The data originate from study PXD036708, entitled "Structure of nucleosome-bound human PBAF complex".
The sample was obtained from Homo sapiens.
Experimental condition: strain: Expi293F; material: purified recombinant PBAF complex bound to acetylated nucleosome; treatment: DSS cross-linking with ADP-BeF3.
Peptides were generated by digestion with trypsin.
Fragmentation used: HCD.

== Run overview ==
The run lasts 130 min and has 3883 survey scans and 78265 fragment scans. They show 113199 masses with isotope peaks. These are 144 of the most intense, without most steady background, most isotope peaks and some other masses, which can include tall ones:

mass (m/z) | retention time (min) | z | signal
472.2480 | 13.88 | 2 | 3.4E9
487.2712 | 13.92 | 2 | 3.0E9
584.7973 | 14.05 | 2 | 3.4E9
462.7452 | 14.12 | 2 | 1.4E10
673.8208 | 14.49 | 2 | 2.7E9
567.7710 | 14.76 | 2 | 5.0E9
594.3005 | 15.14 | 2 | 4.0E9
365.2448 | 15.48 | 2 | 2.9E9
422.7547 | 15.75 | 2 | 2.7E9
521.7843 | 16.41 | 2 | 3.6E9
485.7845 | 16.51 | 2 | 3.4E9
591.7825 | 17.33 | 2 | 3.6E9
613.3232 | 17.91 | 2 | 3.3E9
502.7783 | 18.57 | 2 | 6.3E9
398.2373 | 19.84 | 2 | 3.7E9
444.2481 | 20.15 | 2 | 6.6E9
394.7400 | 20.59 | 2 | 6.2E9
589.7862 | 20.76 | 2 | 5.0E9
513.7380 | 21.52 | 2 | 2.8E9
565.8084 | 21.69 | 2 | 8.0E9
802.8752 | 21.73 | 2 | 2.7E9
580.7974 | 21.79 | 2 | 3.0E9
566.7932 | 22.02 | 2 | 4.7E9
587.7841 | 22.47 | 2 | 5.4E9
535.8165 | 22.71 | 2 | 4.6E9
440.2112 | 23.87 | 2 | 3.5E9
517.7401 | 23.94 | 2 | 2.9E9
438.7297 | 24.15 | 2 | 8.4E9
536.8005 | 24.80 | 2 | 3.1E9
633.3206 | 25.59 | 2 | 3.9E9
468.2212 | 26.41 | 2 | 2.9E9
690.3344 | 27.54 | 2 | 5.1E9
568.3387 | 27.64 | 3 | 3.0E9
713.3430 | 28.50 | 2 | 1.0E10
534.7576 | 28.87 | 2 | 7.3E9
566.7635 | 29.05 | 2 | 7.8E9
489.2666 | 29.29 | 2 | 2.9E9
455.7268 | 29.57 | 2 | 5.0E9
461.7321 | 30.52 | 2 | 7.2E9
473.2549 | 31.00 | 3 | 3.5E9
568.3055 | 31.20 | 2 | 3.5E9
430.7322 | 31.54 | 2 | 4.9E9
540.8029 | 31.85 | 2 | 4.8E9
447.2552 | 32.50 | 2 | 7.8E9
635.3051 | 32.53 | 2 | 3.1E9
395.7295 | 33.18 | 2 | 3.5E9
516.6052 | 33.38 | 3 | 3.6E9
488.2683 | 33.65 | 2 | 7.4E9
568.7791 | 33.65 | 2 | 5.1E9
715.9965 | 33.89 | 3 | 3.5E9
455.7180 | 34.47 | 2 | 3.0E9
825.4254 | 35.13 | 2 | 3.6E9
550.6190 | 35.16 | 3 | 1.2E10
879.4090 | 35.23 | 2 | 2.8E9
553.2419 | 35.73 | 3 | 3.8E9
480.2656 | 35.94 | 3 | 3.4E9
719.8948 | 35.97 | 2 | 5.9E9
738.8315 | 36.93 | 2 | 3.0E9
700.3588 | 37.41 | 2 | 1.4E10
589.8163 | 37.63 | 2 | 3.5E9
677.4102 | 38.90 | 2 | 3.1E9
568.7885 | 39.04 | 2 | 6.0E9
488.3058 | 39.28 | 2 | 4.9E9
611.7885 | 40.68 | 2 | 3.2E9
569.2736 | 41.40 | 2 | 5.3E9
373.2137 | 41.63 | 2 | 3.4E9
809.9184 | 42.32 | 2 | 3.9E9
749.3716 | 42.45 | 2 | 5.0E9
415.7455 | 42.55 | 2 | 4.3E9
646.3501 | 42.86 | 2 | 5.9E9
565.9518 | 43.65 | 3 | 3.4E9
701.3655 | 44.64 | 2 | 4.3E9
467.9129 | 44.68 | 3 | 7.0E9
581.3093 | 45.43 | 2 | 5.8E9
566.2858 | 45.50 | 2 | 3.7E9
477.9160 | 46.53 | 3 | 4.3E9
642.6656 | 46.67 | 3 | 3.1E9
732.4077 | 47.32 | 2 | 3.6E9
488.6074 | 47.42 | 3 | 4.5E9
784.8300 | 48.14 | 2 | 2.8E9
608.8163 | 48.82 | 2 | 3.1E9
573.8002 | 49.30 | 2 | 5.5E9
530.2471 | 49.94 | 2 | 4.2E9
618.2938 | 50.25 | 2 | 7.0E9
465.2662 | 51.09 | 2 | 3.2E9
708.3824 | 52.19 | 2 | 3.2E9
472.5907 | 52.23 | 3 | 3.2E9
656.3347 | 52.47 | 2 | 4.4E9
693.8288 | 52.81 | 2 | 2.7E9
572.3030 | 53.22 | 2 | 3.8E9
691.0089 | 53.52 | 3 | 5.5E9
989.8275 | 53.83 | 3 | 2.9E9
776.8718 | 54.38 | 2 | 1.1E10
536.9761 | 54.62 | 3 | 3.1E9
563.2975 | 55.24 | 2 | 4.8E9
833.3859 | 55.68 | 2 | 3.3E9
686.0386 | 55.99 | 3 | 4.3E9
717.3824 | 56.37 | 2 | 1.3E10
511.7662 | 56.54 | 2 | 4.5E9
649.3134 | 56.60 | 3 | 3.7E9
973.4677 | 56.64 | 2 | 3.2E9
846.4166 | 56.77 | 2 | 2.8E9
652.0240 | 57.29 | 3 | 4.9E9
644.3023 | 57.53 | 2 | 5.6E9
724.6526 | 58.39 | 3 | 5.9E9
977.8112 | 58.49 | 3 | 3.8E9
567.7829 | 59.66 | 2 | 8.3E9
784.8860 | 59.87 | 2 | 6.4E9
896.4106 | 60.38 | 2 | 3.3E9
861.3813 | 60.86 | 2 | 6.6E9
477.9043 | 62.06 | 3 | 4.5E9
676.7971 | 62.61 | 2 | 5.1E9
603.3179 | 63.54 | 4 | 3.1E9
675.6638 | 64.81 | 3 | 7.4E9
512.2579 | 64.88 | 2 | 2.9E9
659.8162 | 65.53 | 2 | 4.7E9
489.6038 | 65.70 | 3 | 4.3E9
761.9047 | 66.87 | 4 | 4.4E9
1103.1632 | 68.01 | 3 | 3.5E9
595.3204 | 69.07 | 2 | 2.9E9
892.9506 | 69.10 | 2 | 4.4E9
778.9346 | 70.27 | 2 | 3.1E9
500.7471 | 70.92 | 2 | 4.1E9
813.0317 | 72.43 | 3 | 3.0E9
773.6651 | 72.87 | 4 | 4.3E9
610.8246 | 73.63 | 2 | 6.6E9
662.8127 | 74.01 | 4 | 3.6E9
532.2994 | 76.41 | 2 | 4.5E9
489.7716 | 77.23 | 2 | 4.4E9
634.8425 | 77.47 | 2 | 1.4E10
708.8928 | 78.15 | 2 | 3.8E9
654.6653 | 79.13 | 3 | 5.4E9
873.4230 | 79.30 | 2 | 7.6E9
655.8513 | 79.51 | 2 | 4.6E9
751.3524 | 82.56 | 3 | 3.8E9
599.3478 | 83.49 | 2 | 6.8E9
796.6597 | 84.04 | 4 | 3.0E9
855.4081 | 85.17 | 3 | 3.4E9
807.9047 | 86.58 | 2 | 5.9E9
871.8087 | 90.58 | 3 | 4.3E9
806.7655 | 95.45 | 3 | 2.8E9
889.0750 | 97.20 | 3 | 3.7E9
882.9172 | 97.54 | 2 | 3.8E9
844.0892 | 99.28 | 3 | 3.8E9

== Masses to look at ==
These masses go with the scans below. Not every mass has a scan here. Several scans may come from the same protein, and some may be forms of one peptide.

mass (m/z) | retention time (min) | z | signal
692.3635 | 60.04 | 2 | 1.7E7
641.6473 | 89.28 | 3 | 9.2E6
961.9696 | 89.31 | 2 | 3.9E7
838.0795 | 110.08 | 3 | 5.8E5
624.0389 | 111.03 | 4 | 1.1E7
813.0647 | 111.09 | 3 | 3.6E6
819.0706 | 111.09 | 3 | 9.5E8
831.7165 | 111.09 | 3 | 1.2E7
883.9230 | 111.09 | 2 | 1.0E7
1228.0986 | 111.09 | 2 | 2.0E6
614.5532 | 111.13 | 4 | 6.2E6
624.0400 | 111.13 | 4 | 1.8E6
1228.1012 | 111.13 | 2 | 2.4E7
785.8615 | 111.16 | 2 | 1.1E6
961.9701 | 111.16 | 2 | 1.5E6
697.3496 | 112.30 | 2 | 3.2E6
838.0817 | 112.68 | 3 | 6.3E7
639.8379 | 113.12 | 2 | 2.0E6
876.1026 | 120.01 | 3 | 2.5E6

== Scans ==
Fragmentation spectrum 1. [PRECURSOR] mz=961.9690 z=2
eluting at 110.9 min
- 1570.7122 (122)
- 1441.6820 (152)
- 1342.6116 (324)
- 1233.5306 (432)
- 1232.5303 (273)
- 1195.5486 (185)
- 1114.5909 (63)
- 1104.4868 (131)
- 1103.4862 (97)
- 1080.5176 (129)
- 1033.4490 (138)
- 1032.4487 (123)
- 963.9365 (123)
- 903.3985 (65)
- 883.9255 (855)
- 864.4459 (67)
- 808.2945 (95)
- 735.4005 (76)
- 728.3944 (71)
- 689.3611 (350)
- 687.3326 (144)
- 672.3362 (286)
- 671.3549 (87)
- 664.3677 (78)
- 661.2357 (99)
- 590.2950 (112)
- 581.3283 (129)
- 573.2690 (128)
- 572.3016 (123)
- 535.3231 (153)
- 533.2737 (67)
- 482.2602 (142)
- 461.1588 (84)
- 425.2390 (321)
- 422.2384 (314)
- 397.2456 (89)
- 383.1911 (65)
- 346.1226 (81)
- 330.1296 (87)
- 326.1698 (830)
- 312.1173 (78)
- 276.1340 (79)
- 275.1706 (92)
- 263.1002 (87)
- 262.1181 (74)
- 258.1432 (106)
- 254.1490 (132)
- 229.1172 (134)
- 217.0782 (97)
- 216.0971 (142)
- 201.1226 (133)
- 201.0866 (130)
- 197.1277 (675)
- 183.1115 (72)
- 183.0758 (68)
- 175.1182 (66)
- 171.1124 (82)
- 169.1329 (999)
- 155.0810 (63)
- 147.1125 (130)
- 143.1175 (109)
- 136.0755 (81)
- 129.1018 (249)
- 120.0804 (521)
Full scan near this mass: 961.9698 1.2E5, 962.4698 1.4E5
Best candidate: GVPVEVFDSEEAEIFQK
Estimated confidence: very strong
Could also be: none
Source protein: Bromodomain-containing protein 7 (BRD7, Q9NPI1)
Interpreted peaks: 147.1125: y1, 275.1706: y2, 422.2384: y3, 535.3231: y4, 664.3677: y5, 735.4005: y6, 864.4459: y7, 1080.5176: y9, 1195.5486: y10, 1342.6116: y11, 1441.6820: y12, 1570.7122: y13, 883.9255: y15++, 254.1490: b3, 482.2602: b5, 581.3283: b6, 728.3944: b7, 258.1432: y2-NH3, 129.1018: a2, 312.1173: EEA-H2O internal, 326.1698: PVE internal, 330.1296: EEA internal, 346.1226: SEE internal, 425.2390: VPVE internal, 687.3326: PVEVFD internal, 120.0804: imm. F

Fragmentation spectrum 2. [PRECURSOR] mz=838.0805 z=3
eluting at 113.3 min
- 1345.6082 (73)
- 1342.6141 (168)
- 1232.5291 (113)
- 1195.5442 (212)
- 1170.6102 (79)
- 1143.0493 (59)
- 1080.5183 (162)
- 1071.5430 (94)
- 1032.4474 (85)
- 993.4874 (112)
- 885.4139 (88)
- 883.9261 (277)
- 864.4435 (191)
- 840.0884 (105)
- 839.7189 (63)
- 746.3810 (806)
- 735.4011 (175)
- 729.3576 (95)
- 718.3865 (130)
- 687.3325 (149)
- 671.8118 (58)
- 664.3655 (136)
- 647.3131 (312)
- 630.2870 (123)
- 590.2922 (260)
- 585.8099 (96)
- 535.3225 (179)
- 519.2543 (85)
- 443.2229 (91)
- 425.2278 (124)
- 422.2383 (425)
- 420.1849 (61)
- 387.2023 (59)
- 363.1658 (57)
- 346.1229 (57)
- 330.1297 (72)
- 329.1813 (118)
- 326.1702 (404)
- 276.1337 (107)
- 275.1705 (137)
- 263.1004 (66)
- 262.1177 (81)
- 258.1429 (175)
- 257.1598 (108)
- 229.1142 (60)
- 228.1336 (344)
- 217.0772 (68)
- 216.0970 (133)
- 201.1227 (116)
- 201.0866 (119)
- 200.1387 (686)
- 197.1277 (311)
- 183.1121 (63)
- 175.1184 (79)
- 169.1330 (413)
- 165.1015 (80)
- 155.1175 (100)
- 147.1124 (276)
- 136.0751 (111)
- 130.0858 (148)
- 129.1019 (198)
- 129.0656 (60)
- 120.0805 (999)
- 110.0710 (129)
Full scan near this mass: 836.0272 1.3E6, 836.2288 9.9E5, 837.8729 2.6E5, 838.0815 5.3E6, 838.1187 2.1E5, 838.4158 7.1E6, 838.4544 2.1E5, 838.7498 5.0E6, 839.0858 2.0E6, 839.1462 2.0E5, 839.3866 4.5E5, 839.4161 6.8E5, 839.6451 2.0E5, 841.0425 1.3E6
Relative to scan 1, the neutral mass is about 589.30 Da heavier. Recurring here: that scan's y4, y5, y6, y7, y9, y10, y11 and y15++. Shifted by that mass: that scan's b5 to 1071.5430 (b10 here), b6 to 1170.6102 (b11 here).
Best candidate: (cam)-AVTNFGVPVEVFDSEEAEIFQK
Estimated confidence: weak
Could also be: none
Source protein: Bromodomain-containing protein 7 (BRD7, Q9NPI1), if the peptide is right
Interpreted peaks: 147.1124: y1, 275.1705: y2, 422.2383: y3, 535.3225: y4, 664.3655: y5, 735.4011: y6, 864.4435: y7, 993.4874: y8, 1080.5183: y9, 1195.5442: y10, 1342.6141: y11, 671.8118: y11++, 883.9261: y15++, 1143.0493: y20++, 129.0656: b1, 228.1336: b2, 329.1813: b3, 443.2229: b4, 590.2922: b5, 647.3131: b6, 746.3810: b7, 1071.5430: b10, 1170.6102: b11, 129.1019: y1-H2O, 130.0858: y1-NH3, 257.1598: y2-H2O, 258.1429: y2-NH3, 630.2870: b6-NH3, 729.3576: b7-NH3, 200.1387: a2, 718.3865: a7, 169.1330: VP-CO internal, 183.1121: VT-H2O internal, 197.1277: VP internal, 201.0866: EA internal, 201.1227: VT internal, 216.0970: TN internal, 262.1177: NF internal, 263.1004: FD internal, 276.1337: FQ internal, 326.1702: PVE internal, 330.1297: EEA internal, 346.1229: SEE internal, 363.1658: TNF internal, 420.1849: TNFG internal, 687.3325: PVEVFD internal, 120.0805: imm. F

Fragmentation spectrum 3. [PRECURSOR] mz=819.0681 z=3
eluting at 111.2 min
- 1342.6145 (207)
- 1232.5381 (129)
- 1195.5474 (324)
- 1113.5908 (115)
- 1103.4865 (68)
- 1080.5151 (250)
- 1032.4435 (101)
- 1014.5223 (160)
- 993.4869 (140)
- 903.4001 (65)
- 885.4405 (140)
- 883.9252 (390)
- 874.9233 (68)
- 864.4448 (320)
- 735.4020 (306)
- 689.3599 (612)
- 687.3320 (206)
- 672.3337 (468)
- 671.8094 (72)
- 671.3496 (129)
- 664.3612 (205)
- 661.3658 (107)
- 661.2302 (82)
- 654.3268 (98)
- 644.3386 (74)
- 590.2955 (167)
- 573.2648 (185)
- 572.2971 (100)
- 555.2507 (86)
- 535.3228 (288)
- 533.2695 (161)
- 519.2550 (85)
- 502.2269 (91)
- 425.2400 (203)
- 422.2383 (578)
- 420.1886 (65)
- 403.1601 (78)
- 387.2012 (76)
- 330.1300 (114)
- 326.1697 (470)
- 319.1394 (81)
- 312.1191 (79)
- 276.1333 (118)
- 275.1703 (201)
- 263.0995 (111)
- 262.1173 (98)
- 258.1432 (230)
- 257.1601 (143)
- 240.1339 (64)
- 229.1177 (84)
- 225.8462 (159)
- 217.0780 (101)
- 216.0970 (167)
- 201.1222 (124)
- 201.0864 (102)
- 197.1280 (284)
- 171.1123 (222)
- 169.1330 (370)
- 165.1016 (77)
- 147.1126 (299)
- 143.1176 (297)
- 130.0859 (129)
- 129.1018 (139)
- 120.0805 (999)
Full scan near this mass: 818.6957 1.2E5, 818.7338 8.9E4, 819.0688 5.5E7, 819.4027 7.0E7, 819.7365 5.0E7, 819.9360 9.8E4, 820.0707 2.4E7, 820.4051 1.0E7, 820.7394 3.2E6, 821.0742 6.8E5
Against scan 1, this peptide measures about 532.26 Da heavier. Recurring here: scan 1's y4, y5, y6, y7, y9, y10, y11 and y15++. Shifted by that mass: that scan's b5 to 1014.5223 (b10 here), b6 to 1113.5908 (b11 here).
Best candidate: AVTNFGVPVEVFDSEEAEIFQK
Estimated confidence: very strong
Could also be: none
Source protein: Bromodomain-containing protein 7 (BRD7, Q9NPI1)
Interpreted peaks: 147.1126: y1, 275.1703: y2, 422.2383: y3, 535.3228: y4, 664.3612: y5, 735.4020: y6, 864.4448: y7, 993.4869: y8, 1080.5151: y9, 1195.5474: y10, 1342.6145: y11, 671.8094: y11++, 883.9252: y15++, 171.1123: b2, 533.2695: b5, 590.2955: b6, 689.3599: b7, 1014.5223: b10, 1113.5908: b11, 129.1018: y1-H2O, 130.0859: y1-NH3, 257.1601: y2-H2O, 258.1432: y2-NH3, 874.9233: y15-H2O++, 573.2648: b6-NH3, 671.3496: b7-H2O, 672.3337: b7-NH3, 143.1176: a2, 661.3658: a7, 169.1330: VP-CO internal, 197.1280: VP internal, 201.0864: EA internal, 201.1222: VT internal, 216.0970: TN internal, 229.1177: VE internal, 262.1173: NF internal, 263.0995: FD internal, 276.1333: FQ internal, 312.1191: EEA-H2O internal, 319.1394: NFG internal, 326.1697: PVE internal, 330.1300: EEA internal, 420.1886: TNFG internal, 425.2400: VPVE internal, 687.3320: PVEVFD internal, 120.0805: imm. F

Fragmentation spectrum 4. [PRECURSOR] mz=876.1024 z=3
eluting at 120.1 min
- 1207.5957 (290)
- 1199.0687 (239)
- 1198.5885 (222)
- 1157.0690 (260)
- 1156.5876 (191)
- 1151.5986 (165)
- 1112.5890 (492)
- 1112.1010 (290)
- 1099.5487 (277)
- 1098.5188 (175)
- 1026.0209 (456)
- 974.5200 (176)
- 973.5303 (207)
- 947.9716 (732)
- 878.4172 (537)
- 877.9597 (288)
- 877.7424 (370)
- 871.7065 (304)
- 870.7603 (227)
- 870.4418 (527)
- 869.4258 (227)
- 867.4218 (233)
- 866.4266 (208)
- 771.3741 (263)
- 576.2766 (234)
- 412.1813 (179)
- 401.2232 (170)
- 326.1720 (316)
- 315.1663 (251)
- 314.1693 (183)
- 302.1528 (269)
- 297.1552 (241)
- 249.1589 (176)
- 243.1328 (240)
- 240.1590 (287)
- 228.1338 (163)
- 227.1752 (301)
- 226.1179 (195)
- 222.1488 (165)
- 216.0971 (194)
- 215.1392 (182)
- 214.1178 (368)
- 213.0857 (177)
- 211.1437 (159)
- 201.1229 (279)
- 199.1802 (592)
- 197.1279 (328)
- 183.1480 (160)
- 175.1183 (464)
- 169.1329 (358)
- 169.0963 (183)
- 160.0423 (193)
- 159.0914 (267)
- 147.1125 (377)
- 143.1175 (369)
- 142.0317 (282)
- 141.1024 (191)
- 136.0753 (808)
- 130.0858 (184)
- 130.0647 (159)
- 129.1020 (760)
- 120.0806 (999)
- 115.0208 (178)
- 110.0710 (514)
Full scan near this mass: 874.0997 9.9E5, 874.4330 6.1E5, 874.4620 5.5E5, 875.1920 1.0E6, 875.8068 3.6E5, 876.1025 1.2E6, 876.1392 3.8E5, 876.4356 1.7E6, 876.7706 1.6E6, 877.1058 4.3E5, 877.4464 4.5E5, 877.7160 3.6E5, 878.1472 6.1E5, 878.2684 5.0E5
Best candidate: (carb)-AVTNFGVPVEVFDSEEAEIFQKK
Estimated confidence: very weak
Could also be: none
Source protein: Bromodomain-containing protein 7 (BRD7, Q9NPI1), if the peptide is right
Interpreted peaks: 147.1125: y1, 947.9716: y16++, 1026.0209: y18++, 1099.5487: y19++, 214.1178: b2, 315.1663: b3, 576.2766: b5, 1156.5876: b11, 129.1020: y1-H2O, 130.0858: y1-NH3, 974.5200: y8-H2O, 1198.5885: y21-NH3++, 297.1552: b3-H2O, 412.1813: b4-NH3, 314.1693: AEI internal, 326.1720: PVE internal, 120.0806: imm. F

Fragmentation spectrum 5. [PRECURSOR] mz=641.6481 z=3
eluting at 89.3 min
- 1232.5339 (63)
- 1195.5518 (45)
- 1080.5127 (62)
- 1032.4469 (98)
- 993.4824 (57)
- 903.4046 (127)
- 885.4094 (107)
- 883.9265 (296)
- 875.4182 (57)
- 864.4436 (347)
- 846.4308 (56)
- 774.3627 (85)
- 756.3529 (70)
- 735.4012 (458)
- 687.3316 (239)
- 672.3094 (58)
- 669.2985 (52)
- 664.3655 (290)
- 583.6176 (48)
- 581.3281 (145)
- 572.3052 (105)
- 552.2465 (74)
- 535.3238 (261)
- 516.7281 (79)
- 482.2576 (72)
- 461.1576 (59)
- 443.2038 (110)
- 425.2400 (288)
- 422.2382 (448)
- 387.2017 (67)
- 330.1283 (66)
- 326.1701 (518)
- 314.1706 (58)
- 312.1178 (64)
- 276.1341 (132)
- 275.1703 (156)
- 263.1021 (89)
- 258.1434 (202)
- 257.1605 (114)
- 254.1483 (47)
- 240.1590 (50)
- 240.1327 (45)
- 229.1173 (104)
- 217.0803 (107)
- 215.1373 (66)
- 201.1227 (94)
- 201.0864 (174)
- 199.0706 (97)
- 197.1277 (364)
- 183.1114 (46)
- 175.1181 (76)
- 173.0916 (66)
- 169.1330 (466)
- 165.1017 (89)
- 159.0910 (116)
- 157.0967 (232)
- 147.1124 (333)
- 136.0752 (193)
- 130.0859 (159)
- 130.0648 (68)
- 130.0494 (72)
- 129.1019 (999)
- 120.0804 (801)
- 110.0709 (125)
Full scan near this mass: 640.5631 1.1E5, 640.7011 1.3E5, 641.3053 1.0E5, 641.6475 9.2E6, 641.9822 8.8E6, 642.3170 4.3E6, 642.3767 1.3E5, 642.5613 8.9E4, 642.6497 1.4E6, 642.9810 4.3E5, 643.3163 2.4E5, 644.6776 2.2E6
Same neutral mass as scan 1, in a different charge state, but 22 min earlier. Recurring here: that scan's y3, y4, y5, y6, y7, y9, y10 and y15++.
Best candidate: GVPVEVFDSEEAEIFQK
Estimated confidence: very strong
Could also be: none
Source protein: Bromodomain-containing protein 7 (BRD7, Q9NPI1)
Interpreted peaks: 147.1124: y1, 275.1703: y2, 422.2382: y3, 535.3238: y4, 664.3655: y5, 735.4012: y6, 864.4436: y7, 993.4824: y8, 1080.5127: y9, 1195.5518: y10, 883.9265: y15++, 157.0967: b2, 254.1483: b3, 482.2576: b5, 581.3281: b6, 130.0859: y1-NH3, 257.1605: y2-H2O, 258.1434: y2-NH3, 846.4308: y7-H2O, 875.4182: y15-NH3++, 129.1019: a2, 169.1330: VP-CO internal, 173.0916: EA-CO internal, 197.1277: VP internal, 199.0706: SE-H2O internal, 201.0864: EA internal, 201.1227: VE-CO internal, 217.0803: SE internal, 229.1173: VE internal, 263.1021: FD internal, 276.1341: FQ internal, 312.1178: EEA-H2O internal, 314.1706: AEI internal, 326.1701: PVE internal, 330.1283: EEA internal, 425.2400: VPVE internal, 572.3052: PVEVF internal, 687.3316: PVEVFD internal, 120.0804: imm. F

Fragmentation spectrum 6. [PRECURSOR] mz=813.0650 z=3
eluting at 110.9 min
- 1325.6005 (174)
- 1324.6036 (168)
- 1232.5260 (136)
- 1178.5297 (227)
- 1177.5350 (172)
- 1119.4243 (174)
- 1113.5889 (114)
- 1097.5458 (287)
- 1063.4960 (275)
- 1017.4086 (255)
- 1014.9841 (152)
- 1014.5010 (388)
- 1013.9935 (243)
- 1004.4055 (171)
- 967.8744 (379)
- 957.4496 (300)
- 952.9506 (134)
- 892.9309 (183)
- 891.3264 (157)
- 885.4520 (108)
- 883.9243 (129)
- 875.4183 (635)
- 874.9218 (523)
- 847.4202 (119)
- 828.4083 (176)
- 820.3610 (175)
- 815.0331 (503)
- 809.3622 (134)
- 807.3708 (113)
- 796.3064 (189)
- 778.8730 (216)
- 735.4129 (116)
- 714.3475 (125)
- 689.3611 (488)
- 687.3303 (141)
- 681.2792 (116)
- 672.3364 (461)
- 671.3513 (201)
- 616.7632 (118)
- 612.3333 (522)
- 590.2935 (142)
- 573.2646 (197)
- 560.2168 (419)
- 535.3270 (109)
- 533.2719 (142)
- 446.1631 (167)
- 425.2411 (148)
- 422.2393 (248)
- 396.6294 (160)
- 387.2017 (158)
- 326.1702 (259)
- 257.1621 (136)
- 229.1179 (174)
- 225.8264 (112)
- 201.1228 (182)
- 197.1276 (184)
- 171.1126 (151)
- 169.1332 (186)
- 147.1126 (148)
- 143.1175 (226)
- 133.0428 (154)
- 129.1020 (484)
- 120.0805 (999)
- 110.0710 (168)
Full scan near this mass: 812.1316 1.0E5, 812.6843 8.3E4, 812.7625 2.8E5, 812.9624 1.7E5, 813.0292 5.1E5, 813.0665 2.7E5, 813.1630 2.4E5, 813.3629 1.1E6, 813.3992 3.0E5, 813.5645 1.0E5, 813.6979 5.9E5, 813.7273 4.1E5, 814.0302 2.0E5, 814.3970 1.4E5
Best candidate: AVTNFGVPVEVFD(-h2o)SEEAEIFQK
Estimated confidence: very weak
Could also be: AVTNFGVPVEVFDS(-h2o)EEAEIFQK (very weak); AVTNFGVPVEVFDSE(-h2o)EAEIFQK (very weak)
Too few site-determining ions to place the modification firmly.
Source protein: Bromodomain-containing protein 7 (BRD7, Q9NPI1), if the peptide is right
Interpreted peaks (top candidate): 147.1126: y1, 422.2393: y3, 535.3270: y4, 1177.5350: y10, 1324.6036: y11, 874.9218: y15++, 171.1126: b2, 533.2719: b5, 590.2935: b6, 689.3611: b7, 1113.5889: b11, 129.1020: y1-H2O, 257.1621: y2-H2O, 847.4202: y7-NH3, 1063.4960: y9-NH3, 573.2646: b6-NH3, 671.3513: b7-H2O, 672.3364: b7-NH3, 143.1175: a2, 326.1702: PVE internal, 425.2411: VPVE internal, 120.0805: imm. F, 875.4183: y15++ isotope, 1178.5297: y10 isotope, 1325.6005: y11 isotope

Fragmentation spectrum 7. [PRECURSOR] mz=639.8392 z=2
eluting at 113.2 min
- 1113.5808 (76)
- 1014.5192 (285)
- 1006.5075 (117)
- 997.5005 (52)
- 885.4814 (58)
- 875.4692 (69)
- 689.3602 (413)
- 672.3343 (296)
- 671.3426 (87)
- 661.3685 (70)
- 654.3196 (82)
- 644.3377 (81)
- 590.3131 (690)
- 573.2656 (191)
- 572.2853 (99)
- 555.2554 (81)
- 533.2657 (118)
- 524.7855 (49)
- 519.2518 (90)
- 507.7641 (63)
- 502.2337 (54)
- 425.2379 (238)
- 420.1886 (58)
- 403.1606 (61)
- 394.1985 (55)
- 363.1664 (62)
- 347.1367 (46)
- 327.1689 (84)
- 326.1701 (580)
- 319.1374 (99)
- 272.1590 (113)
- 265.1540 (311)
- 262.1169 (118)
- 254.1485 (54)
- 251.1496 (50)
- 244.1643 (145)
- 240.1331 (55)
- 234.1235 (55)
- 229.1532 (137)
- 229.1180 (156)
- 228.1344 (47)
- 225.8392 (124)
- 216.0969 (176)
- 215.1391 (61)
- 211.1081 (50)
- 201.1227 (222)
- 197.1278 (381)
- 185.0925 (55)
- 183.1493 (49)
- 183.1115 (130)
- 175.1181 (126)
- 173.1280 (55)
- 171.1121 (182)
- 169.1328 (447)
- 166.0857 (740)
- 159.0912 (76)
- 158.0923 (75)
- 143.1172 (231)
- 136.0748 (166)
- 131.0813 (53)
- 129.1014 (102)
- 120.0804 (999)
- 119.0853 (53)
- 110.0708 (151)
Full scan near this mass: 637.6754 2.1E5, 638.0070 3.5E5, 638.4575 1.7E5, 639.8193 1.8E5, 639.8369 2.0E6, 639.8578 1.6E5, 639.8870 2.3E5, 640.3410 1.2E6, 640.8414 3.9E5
Relative to scan 3, this peptide measures about 1176.52 Da lighter. Recurring here: scan 3's b2, b5, b7, b10 and b11.
Best candidate: AVTNFGVPVEVF
Estimated confidence: very strong
Could also be: none
Source protein: Bromodomain-containing protein 7 (BRD7, Q9NPI1)
Interpreted peaks: 166.0857: y1, 265.1540: y2, 394.1985: y3, 590.3131: y5, 171.1121: b2, 272.1590: b3, 533.2657: b5, 689.3602: b7, 885.4814: b9, 1014.5192: b10, 1113.5808: b11, 875.4692: y8-H2O, 254.1485: b3-H2O, 572.2853: b6-H2O, 573.2656: b6-NH3, 671.3426: b7-H2O, 672.3343: b7-NH3, 997.5005: b10-NH3, 143.1172: a2, 244.1643: a3, 661.3685: a7, 169.1328: VP-CO internal, 173.1280: VT-CO internal, 183.1115: VT-H2O internal, 197.1278: VP internal, 201.1227: VT internal, 211.1081: VE-H2O internal, 216.0969: TN internal, 229.1180: VE internal, 234.1235: NF-CO internal, 262.1169: NF internal, 319.1374: NFG internal, 326.1701: PVE internal, 363.1664: TNF internal, 420.1886: TNFG internal, 425.2379: VPVE internal, 120.0804: imm. F

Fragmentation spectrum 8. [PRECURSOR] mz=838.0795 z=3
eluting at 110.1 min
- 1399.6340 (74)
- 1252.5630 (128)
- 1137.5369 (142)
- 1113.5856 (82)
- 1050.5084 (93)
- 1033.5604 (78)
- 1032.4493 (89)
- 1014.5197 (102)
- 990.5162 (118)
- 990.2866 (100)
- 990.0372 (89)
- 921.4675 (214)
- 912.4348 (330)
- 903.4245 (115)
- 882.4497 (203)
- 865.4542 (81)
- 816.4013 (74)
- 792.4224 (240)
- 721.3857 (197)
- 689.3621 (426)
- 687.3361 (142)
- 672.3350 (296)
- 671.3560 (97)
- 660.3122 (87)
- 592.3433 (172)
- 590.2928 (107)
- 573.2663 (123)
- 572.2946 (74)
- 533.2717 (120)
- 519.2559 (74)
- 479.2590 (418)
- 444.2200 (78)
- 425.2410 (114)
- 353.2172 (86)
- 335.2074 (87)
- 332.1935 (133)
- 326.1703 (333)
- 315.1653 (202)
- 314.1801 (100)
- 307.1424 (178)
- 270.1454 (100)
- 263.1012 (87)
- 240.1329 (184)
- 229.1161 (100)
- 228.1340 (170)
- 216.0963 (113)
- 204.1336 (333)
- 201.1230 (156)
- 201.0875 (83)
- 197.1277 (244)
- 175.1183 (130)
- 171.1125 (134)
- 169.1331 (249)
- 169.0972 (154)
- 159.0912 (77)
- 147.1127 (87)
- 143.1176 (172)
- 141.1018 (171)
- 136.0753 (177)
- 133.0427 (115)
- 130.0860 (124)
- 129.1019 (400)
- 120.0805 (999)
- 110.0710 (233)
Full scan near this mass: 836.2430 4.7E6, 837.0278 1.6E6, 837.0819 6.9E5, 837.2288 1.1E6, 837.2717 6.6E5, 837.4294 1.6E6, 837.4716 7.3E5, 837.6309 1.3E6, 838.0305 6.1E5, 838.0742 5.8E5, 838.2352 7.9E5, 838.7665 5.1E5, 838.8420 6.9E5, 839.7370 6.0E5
Best candidate: unknown

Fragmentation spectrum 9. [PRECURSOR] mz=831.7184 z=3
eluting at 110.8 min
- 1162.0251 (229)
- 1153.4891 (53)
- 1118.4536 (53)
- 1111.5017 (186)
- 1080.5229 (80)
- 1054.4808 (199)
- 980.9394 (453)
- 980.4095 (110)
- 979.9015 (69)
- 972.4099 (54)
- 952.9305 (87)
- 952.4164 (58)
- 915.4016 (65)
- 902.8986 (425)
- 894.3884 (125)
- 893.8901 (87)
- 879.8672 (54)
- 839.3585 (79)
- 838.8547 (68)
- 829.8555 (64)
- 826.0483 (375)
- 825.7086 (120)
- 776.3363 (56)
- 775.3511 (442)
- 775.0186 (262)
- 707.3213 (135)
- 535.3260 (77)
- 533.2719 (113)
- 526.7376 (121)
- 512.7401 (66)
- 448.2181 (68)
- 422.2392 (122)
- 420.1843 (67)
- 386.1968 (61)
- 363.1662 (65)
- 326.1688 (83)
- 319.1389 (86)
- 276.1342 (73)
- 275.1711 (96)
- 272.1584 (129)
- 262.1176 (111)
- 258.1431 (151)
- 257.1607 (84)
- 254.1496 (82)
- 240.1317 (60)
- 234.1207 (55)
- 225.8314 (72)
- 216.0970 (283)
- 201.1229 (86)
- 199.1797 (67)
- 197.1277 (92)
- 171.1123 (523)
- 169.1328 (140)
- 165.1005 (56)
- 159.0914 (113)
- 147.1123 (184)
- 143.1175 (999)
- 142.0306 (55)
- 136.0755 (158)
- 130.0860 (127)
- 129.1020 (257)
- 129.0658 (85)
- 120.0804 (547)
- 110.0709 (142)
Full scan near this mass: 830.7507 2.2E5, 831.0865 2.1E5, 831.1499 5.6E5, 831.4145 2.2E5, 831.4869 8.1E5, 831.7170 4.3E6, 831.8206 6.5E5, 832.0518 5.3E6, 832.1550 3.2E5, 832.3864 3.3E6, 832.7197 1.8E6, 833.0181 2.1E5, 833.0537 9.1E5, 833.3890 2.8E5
Against scan 3, the neutral mass is about 37.95 Da heavier. Shared peaks include that scan's b2, b5, y1, y2, y3, y4 and y9. Moved by the same mass, divided by the ion's charge: that scan's y15++ to 902.8986.
Best candidate: AVTNFGVPVEVFDSEEAEIFQK and a calcium ion in place of two protons (+37.947 Da), position not fixed by the fragments
Estimated confidence: strong
Could also be: none
Source protein: Bromodomain-containing protein 7 (BRD7, Q9NPI1)
Interpreted peaks: 147.1123: y1, 275.1711: y2, 422.2392: y3, 535.3260: y4, 1080.5229: y9, 902.8986: y15++, 980.9394: y17++, 1054.4808: y18++, 1111.5017: y19++, 1162.0251: y20++, 775.0186: y20+++, 171.1123: b2, 272.1584: b3, 533.2719: b5, 129.1020: y1-H2O, 130.0860: y1-NH3, 257.1607: y2-H2O, 258.1431: y2-NH3, 893.8901: y15-H2O++, 894.3884: y15-NH3++, 254.1496: b3-H2O, 143.1175: a2, 825.7086: p-H2O+++, 826.0483: p-NH3+++, 169.1328: VP-CO internal, 197.1277: VP internal, 201.1229: VT internal, 216.0970: TN internal, 262.1176: NF internal, 276.1342: FQ internal, 319.1389: NFG internal, 363.1662: TNF internal, 420.1843: TNFG internal, 120.0804: imm. F, 775.3511: y20+++ isotope

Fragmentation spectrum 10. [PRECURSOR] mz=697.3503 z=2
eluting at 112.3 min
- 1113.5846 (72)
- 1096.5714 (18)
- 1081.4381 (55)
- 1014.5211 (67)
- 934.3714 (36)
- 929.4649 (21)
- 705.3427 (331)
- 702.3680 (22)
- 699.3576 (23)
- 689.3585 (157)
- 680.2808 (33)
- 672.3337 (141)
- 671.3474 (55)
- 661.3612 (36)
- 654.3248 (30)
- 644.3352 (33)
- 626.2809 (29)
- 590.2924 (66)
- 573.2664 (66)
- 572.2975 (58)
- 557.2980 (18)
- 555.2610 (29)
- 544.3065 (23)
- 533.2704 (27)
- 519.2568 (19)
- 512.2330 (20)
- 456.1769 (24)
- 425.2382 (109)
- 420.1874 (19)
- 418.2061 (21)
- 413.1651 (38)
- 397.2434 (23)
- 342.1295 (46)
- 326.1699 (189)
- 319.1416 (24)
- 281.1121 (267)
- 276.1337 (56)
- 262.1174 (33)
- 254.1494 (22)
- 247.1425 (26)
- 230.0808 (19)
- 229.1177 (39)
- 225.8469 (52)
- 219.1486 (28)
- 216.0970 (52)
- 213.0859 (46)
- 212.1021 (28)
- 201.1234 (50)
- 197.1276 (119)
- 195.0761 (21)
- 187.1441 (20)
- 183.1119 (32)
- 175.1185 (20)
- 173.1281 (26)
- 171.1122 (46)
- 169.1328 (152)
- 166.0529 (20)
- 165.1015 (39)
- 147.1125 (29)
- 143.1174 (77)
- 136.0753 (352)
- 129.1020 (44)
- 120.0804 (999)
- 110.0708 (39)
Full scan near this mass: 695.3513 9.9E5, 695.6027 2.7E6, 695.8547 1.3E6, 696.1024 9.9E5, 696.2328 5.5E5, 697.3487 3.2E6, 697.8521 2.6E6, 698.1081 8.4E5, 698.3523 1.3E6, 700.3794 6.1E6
Compared with scan 7, the neutral mass is about 115.02 Da heavier. Shared peaks include scan 7's b2, b5, b7, b10 and b11. Shifted by that mass: that scan's y1 to 281.1121 (y2 here), y5 to 705.3427 (y6 here).
Best candidate: AVTNFGVPVEVFD
Estimated confidence: very strong
Could also be: none
Source protein: Bromodomain-containing protein 7 (BRD7, Q9NPI1)
Interpreted peaks: 281.1121: y2, 705.3427: y6, 171.1122: b2, 533.2704: b5, 590.2924: b6, 689.3585: b7, 1014.5211: b10, 1113.5846: b11, 254.1494: b3-H2O, 573.2664: b6-NH3, 671.3474: b7-H2O, 672.3337: b7-NH3, 1096.5714: b11-NH3, 143.1174: a2, 661.3612: a7, 169.1328: VP-CO internal, 173.1281: VT-CO internal, 183.1119: VT-H2O internal, 197.1276: VP internal, 201.1234: VT internal, 216.0970: TN internal, 219.1486: VF-CO internal, 229.1177: VE internal, 247.1425: VF internal, 262.1174: NF internal, 319.1416: NFG internal, 326.1699: PVE internal, 418.2061: NFGV internal, 420.1874: TNFG internal, 425.2382: VPVE internal, 120.0804: imm. F

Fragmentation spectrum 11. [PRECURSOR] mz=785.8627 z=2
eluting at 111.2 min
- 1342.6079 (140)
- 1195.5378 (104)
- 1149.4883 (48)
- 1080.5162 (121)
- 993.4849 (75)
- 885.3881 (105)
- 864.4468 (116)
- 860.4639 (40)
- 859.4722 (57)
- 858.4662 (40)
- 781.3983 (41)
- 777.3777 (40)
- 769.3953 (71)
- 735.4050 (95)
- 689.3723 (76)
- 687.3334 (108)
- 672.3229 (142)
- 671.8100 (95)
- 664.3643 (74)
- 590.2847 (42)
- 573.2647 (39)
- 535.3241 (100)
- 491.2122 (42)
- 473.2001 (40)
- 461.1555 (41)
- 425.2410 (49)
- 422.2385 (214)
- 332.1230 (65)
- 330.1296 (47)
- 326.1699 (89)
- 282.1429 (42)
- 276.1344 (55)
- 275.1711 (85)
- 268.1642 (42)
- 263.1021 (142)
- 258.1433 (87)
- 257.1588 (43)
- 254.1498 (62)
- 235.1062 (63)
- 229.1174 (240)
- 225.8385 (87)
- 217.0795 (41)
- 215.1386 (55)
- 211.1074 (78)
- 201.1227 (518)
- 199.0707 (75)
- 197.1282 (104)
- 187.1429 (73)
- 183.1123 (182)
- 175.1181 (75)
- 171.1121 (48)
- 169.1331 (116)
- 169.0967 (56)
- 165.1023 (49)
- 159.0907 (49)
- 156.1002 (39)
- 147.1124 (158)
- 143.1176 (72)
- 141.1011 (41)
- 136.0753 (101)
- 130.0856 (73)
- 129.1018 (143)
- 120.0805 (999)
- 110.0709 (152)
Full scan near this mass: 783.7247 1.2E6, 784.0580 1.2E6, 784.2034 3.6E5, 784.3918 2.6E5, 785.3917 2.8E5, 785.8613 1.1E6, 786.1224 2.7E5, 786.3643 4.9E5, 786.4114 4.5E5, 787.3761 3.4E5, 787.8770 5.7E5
Relative to scan 5, the neutral mass is about 352.21 Da lighter. Recurring here: scan 5's y3, y4, y5, y6, y7, y8, y9 and y10. Shifted by that mass: that scan's b6 to 229.1174 (b2 here).
Best candidate: EVFDSEEAEIFQK
Estimated confidence: very strong
Could also be: none
Source protein: Bromodomain-containing protein 7 (BRD7, Q9NPI1)
Interpreted peaks: 147.1124: y1, 275.1711: y2, 422.2385: y3, 535.3241: y4, 664.3643: y5, 735.4050: y6, 864.4468: y7, 993.4849: y8, 1080.5162: y9, 1195.5378: y10, 1342.6079: y11, 671.8100: y11++, 229.1174: b2, 491.2122: b4, 1149.4883: b10, 129.1018: y1-H2O, 130.0856: y1-NH3, 257.1588: y2-H2O, 258.1433: y2-NH3, 211.1074: b2-H2O, 473.2001: b4-H2O, 201.1227: a2, 199.0707: SE-H2O internal, 217.0795: SE internal, 235.1062: FD-CO internal, 263.1021: FD internal, 276.1344: FQ internal, 330.1296: EEA internal, 120.0805: imm. F

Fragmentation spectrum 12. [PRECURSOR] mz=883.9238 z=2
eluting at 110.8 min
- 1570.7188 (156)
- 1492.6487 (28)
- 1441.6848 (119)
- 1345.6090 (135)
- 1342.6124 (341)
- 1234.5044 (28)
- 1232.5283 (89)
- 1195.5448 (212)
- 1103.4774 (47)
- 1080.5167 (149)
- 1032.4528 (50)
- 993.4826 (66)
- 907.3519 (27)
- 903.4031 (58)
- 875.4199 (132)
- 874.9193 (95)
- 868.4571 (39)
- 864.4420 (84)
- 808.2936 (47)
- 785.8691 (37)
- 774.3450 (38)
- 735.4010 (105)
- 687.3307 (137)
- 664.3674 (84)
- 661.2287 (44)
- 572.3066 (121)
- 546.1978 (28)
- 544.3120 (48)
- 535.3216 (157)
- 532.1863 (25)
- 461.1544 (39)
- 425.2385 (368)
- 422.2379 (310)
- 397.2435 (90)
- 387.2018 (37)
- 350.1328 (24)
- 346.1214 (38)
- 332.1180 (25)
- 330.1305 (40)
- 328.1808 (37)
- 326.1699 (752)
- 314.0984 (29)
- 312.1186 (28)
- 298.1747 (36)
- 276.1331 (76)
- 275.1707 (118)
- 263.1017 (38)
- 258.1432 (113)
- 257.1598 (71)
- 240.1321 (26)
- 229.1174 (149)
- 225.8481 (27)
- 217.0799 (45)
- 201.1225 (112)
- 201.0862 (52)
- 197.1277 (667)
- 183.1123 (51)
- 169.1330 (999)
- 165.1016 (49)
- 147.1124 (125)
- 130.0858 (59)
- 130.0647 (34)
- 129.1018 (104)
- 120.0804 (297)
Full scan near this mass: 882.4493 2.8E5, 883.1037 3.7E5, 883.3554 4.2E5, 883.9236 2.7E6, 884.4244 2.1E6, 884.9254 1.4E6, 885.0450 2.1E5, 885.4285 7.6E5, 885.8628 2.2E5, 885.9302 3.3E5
Relative to scan 5, the neutral mass is about 156.09 Da lighter. Recurring here: scan 5's y3, y4, y5, y6, y7, y8, y9 and y10. Moved by the same mass: scan 5's b5 to 326.1699 (b3 here), b6 to 425.2385 (b4 here).
Best candidate: PVEVFDSEEAEIFQK
Estimated confidence: very strong
Could also be: none
Source protein: Bromodomain-containing protein 7 (BRD7, Q9NPI1)
Interpreted peaks: 147.1124: y1, 275.1707: y2, 422.2379: y3, 535.3216: y4, 664.3674: y5, 735.4010: y6, 864.4420: y7, 993.4826: y8, 1080.5167: y9, 1195.5448: y10, 1342.6124: y11, 1441.6848: y12, 1570.7188: y13, 785.8691: y13++, 197.1277: b2, 326.1699: b3, 425.2385: b4, 572.3066: b5, 687.3307: b6, 903.4031: b8, 1032.4528: b9, 1103.4774: b10, 1232.5283: b11, 1345.6090: b12, 129.1018: y1-H2O, 130.0858: y1-NH3, 257.1598: y2-H2O, 258.1432: y2-NH3, 169.1330: a2, 298.1747: a3, 397.2435: a4, 544.3120: a5, 874.9193: p-H2O++, 875.4199: p-NH3++, 201.0862: EA internal, 201.1225: VE-CO internal, 217.0799: SE internal, 229.1174: VE internal, 263.1017: FD internal, 276.1331: FQ internal, 312.1186: EEA-H2O internal, 330.1305: EEA internal, 346.1214: SEE internal, 350.1328: FDS internal, 120.0804: imm. F

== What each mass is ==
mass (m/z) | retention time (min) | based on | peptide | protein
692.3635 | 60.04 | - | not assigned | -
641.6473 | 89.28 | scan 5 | GVPVEVFDSEEAEIFQK | BRD7
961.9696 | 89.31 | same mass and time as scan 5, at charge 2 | GVPVEVFDSEEAEIFQK | BRD7
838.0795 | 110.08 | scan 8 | not assigned | -
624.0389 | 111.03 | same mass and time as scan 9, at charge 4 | AVTNFGVPVEVFDSEEAEIFQK with a calcium ion in place of two protons (+37.947 Da) (unlocalised) | BRD7
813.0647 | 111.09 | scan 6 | AVTNFGVPVEVFD(-h2o)SEEAEIFQK (only a guess) | BRD7, if the peptide is right
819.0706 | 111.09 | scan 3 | AVTNFGVPVEVFDSEEAEIFQK | BRD7
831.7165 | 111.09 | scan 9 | AVTNFGVPVEVFDSEEAEIFQK with a calcium ion in place of two protons (+37.947 Da); the site is not settled | BRD7
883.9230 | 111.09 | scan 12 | PVEVFDSEEAEIFQK | BRD7
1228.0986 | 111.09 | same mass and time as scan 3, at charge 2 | AVTNFGVPVEVFDSEEAEIFQK | BRD7
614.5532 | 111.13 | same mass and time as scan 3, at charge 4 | AVTNFGVPVEVFDSEEAEIFQK | BRD7
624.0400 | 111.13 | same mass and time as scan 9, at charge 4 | AVTNFGVPVEVFDSEEAEIFQK, carrying a calcium ion in place of two protons (+37.947 Da) at an undetermined site | BRD7
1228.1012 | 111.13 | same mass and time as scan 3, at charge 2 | AVTNFGVPVEVFDSEEAEIFQK | BRD7
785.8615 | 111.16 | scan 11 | EVFDSEEAEIFQK | BRD7
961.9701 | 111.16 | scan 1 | GVPVEVFDSEEAEIFQK | BRD7
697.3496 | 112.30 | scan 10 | AVTNFGVPVEVFD | BRD7
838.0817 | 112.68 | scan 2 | (cam)-AVTNFGVPVEVFDSEEAEIFQK (uncertain) | BRD7, if the peptide is right
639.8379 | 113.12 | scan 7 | AVTNFGVPVEVF | BRD7
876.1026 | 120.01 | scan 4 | (carb)-AVTNFGVPVEVFDSEEAEIFQKK (only a guess) | BRD7, if the peptide is right

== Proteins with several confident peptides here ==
- Scans 1, 3, 5, 7, 9, 10, 11 and 12: 6 peptides of Bromodomain-containing protein 7 (BRD7, Q9NPI1). These scans cover residues 523-544 of its 651 residues. Scans 2, 4 and 6 may belong here too.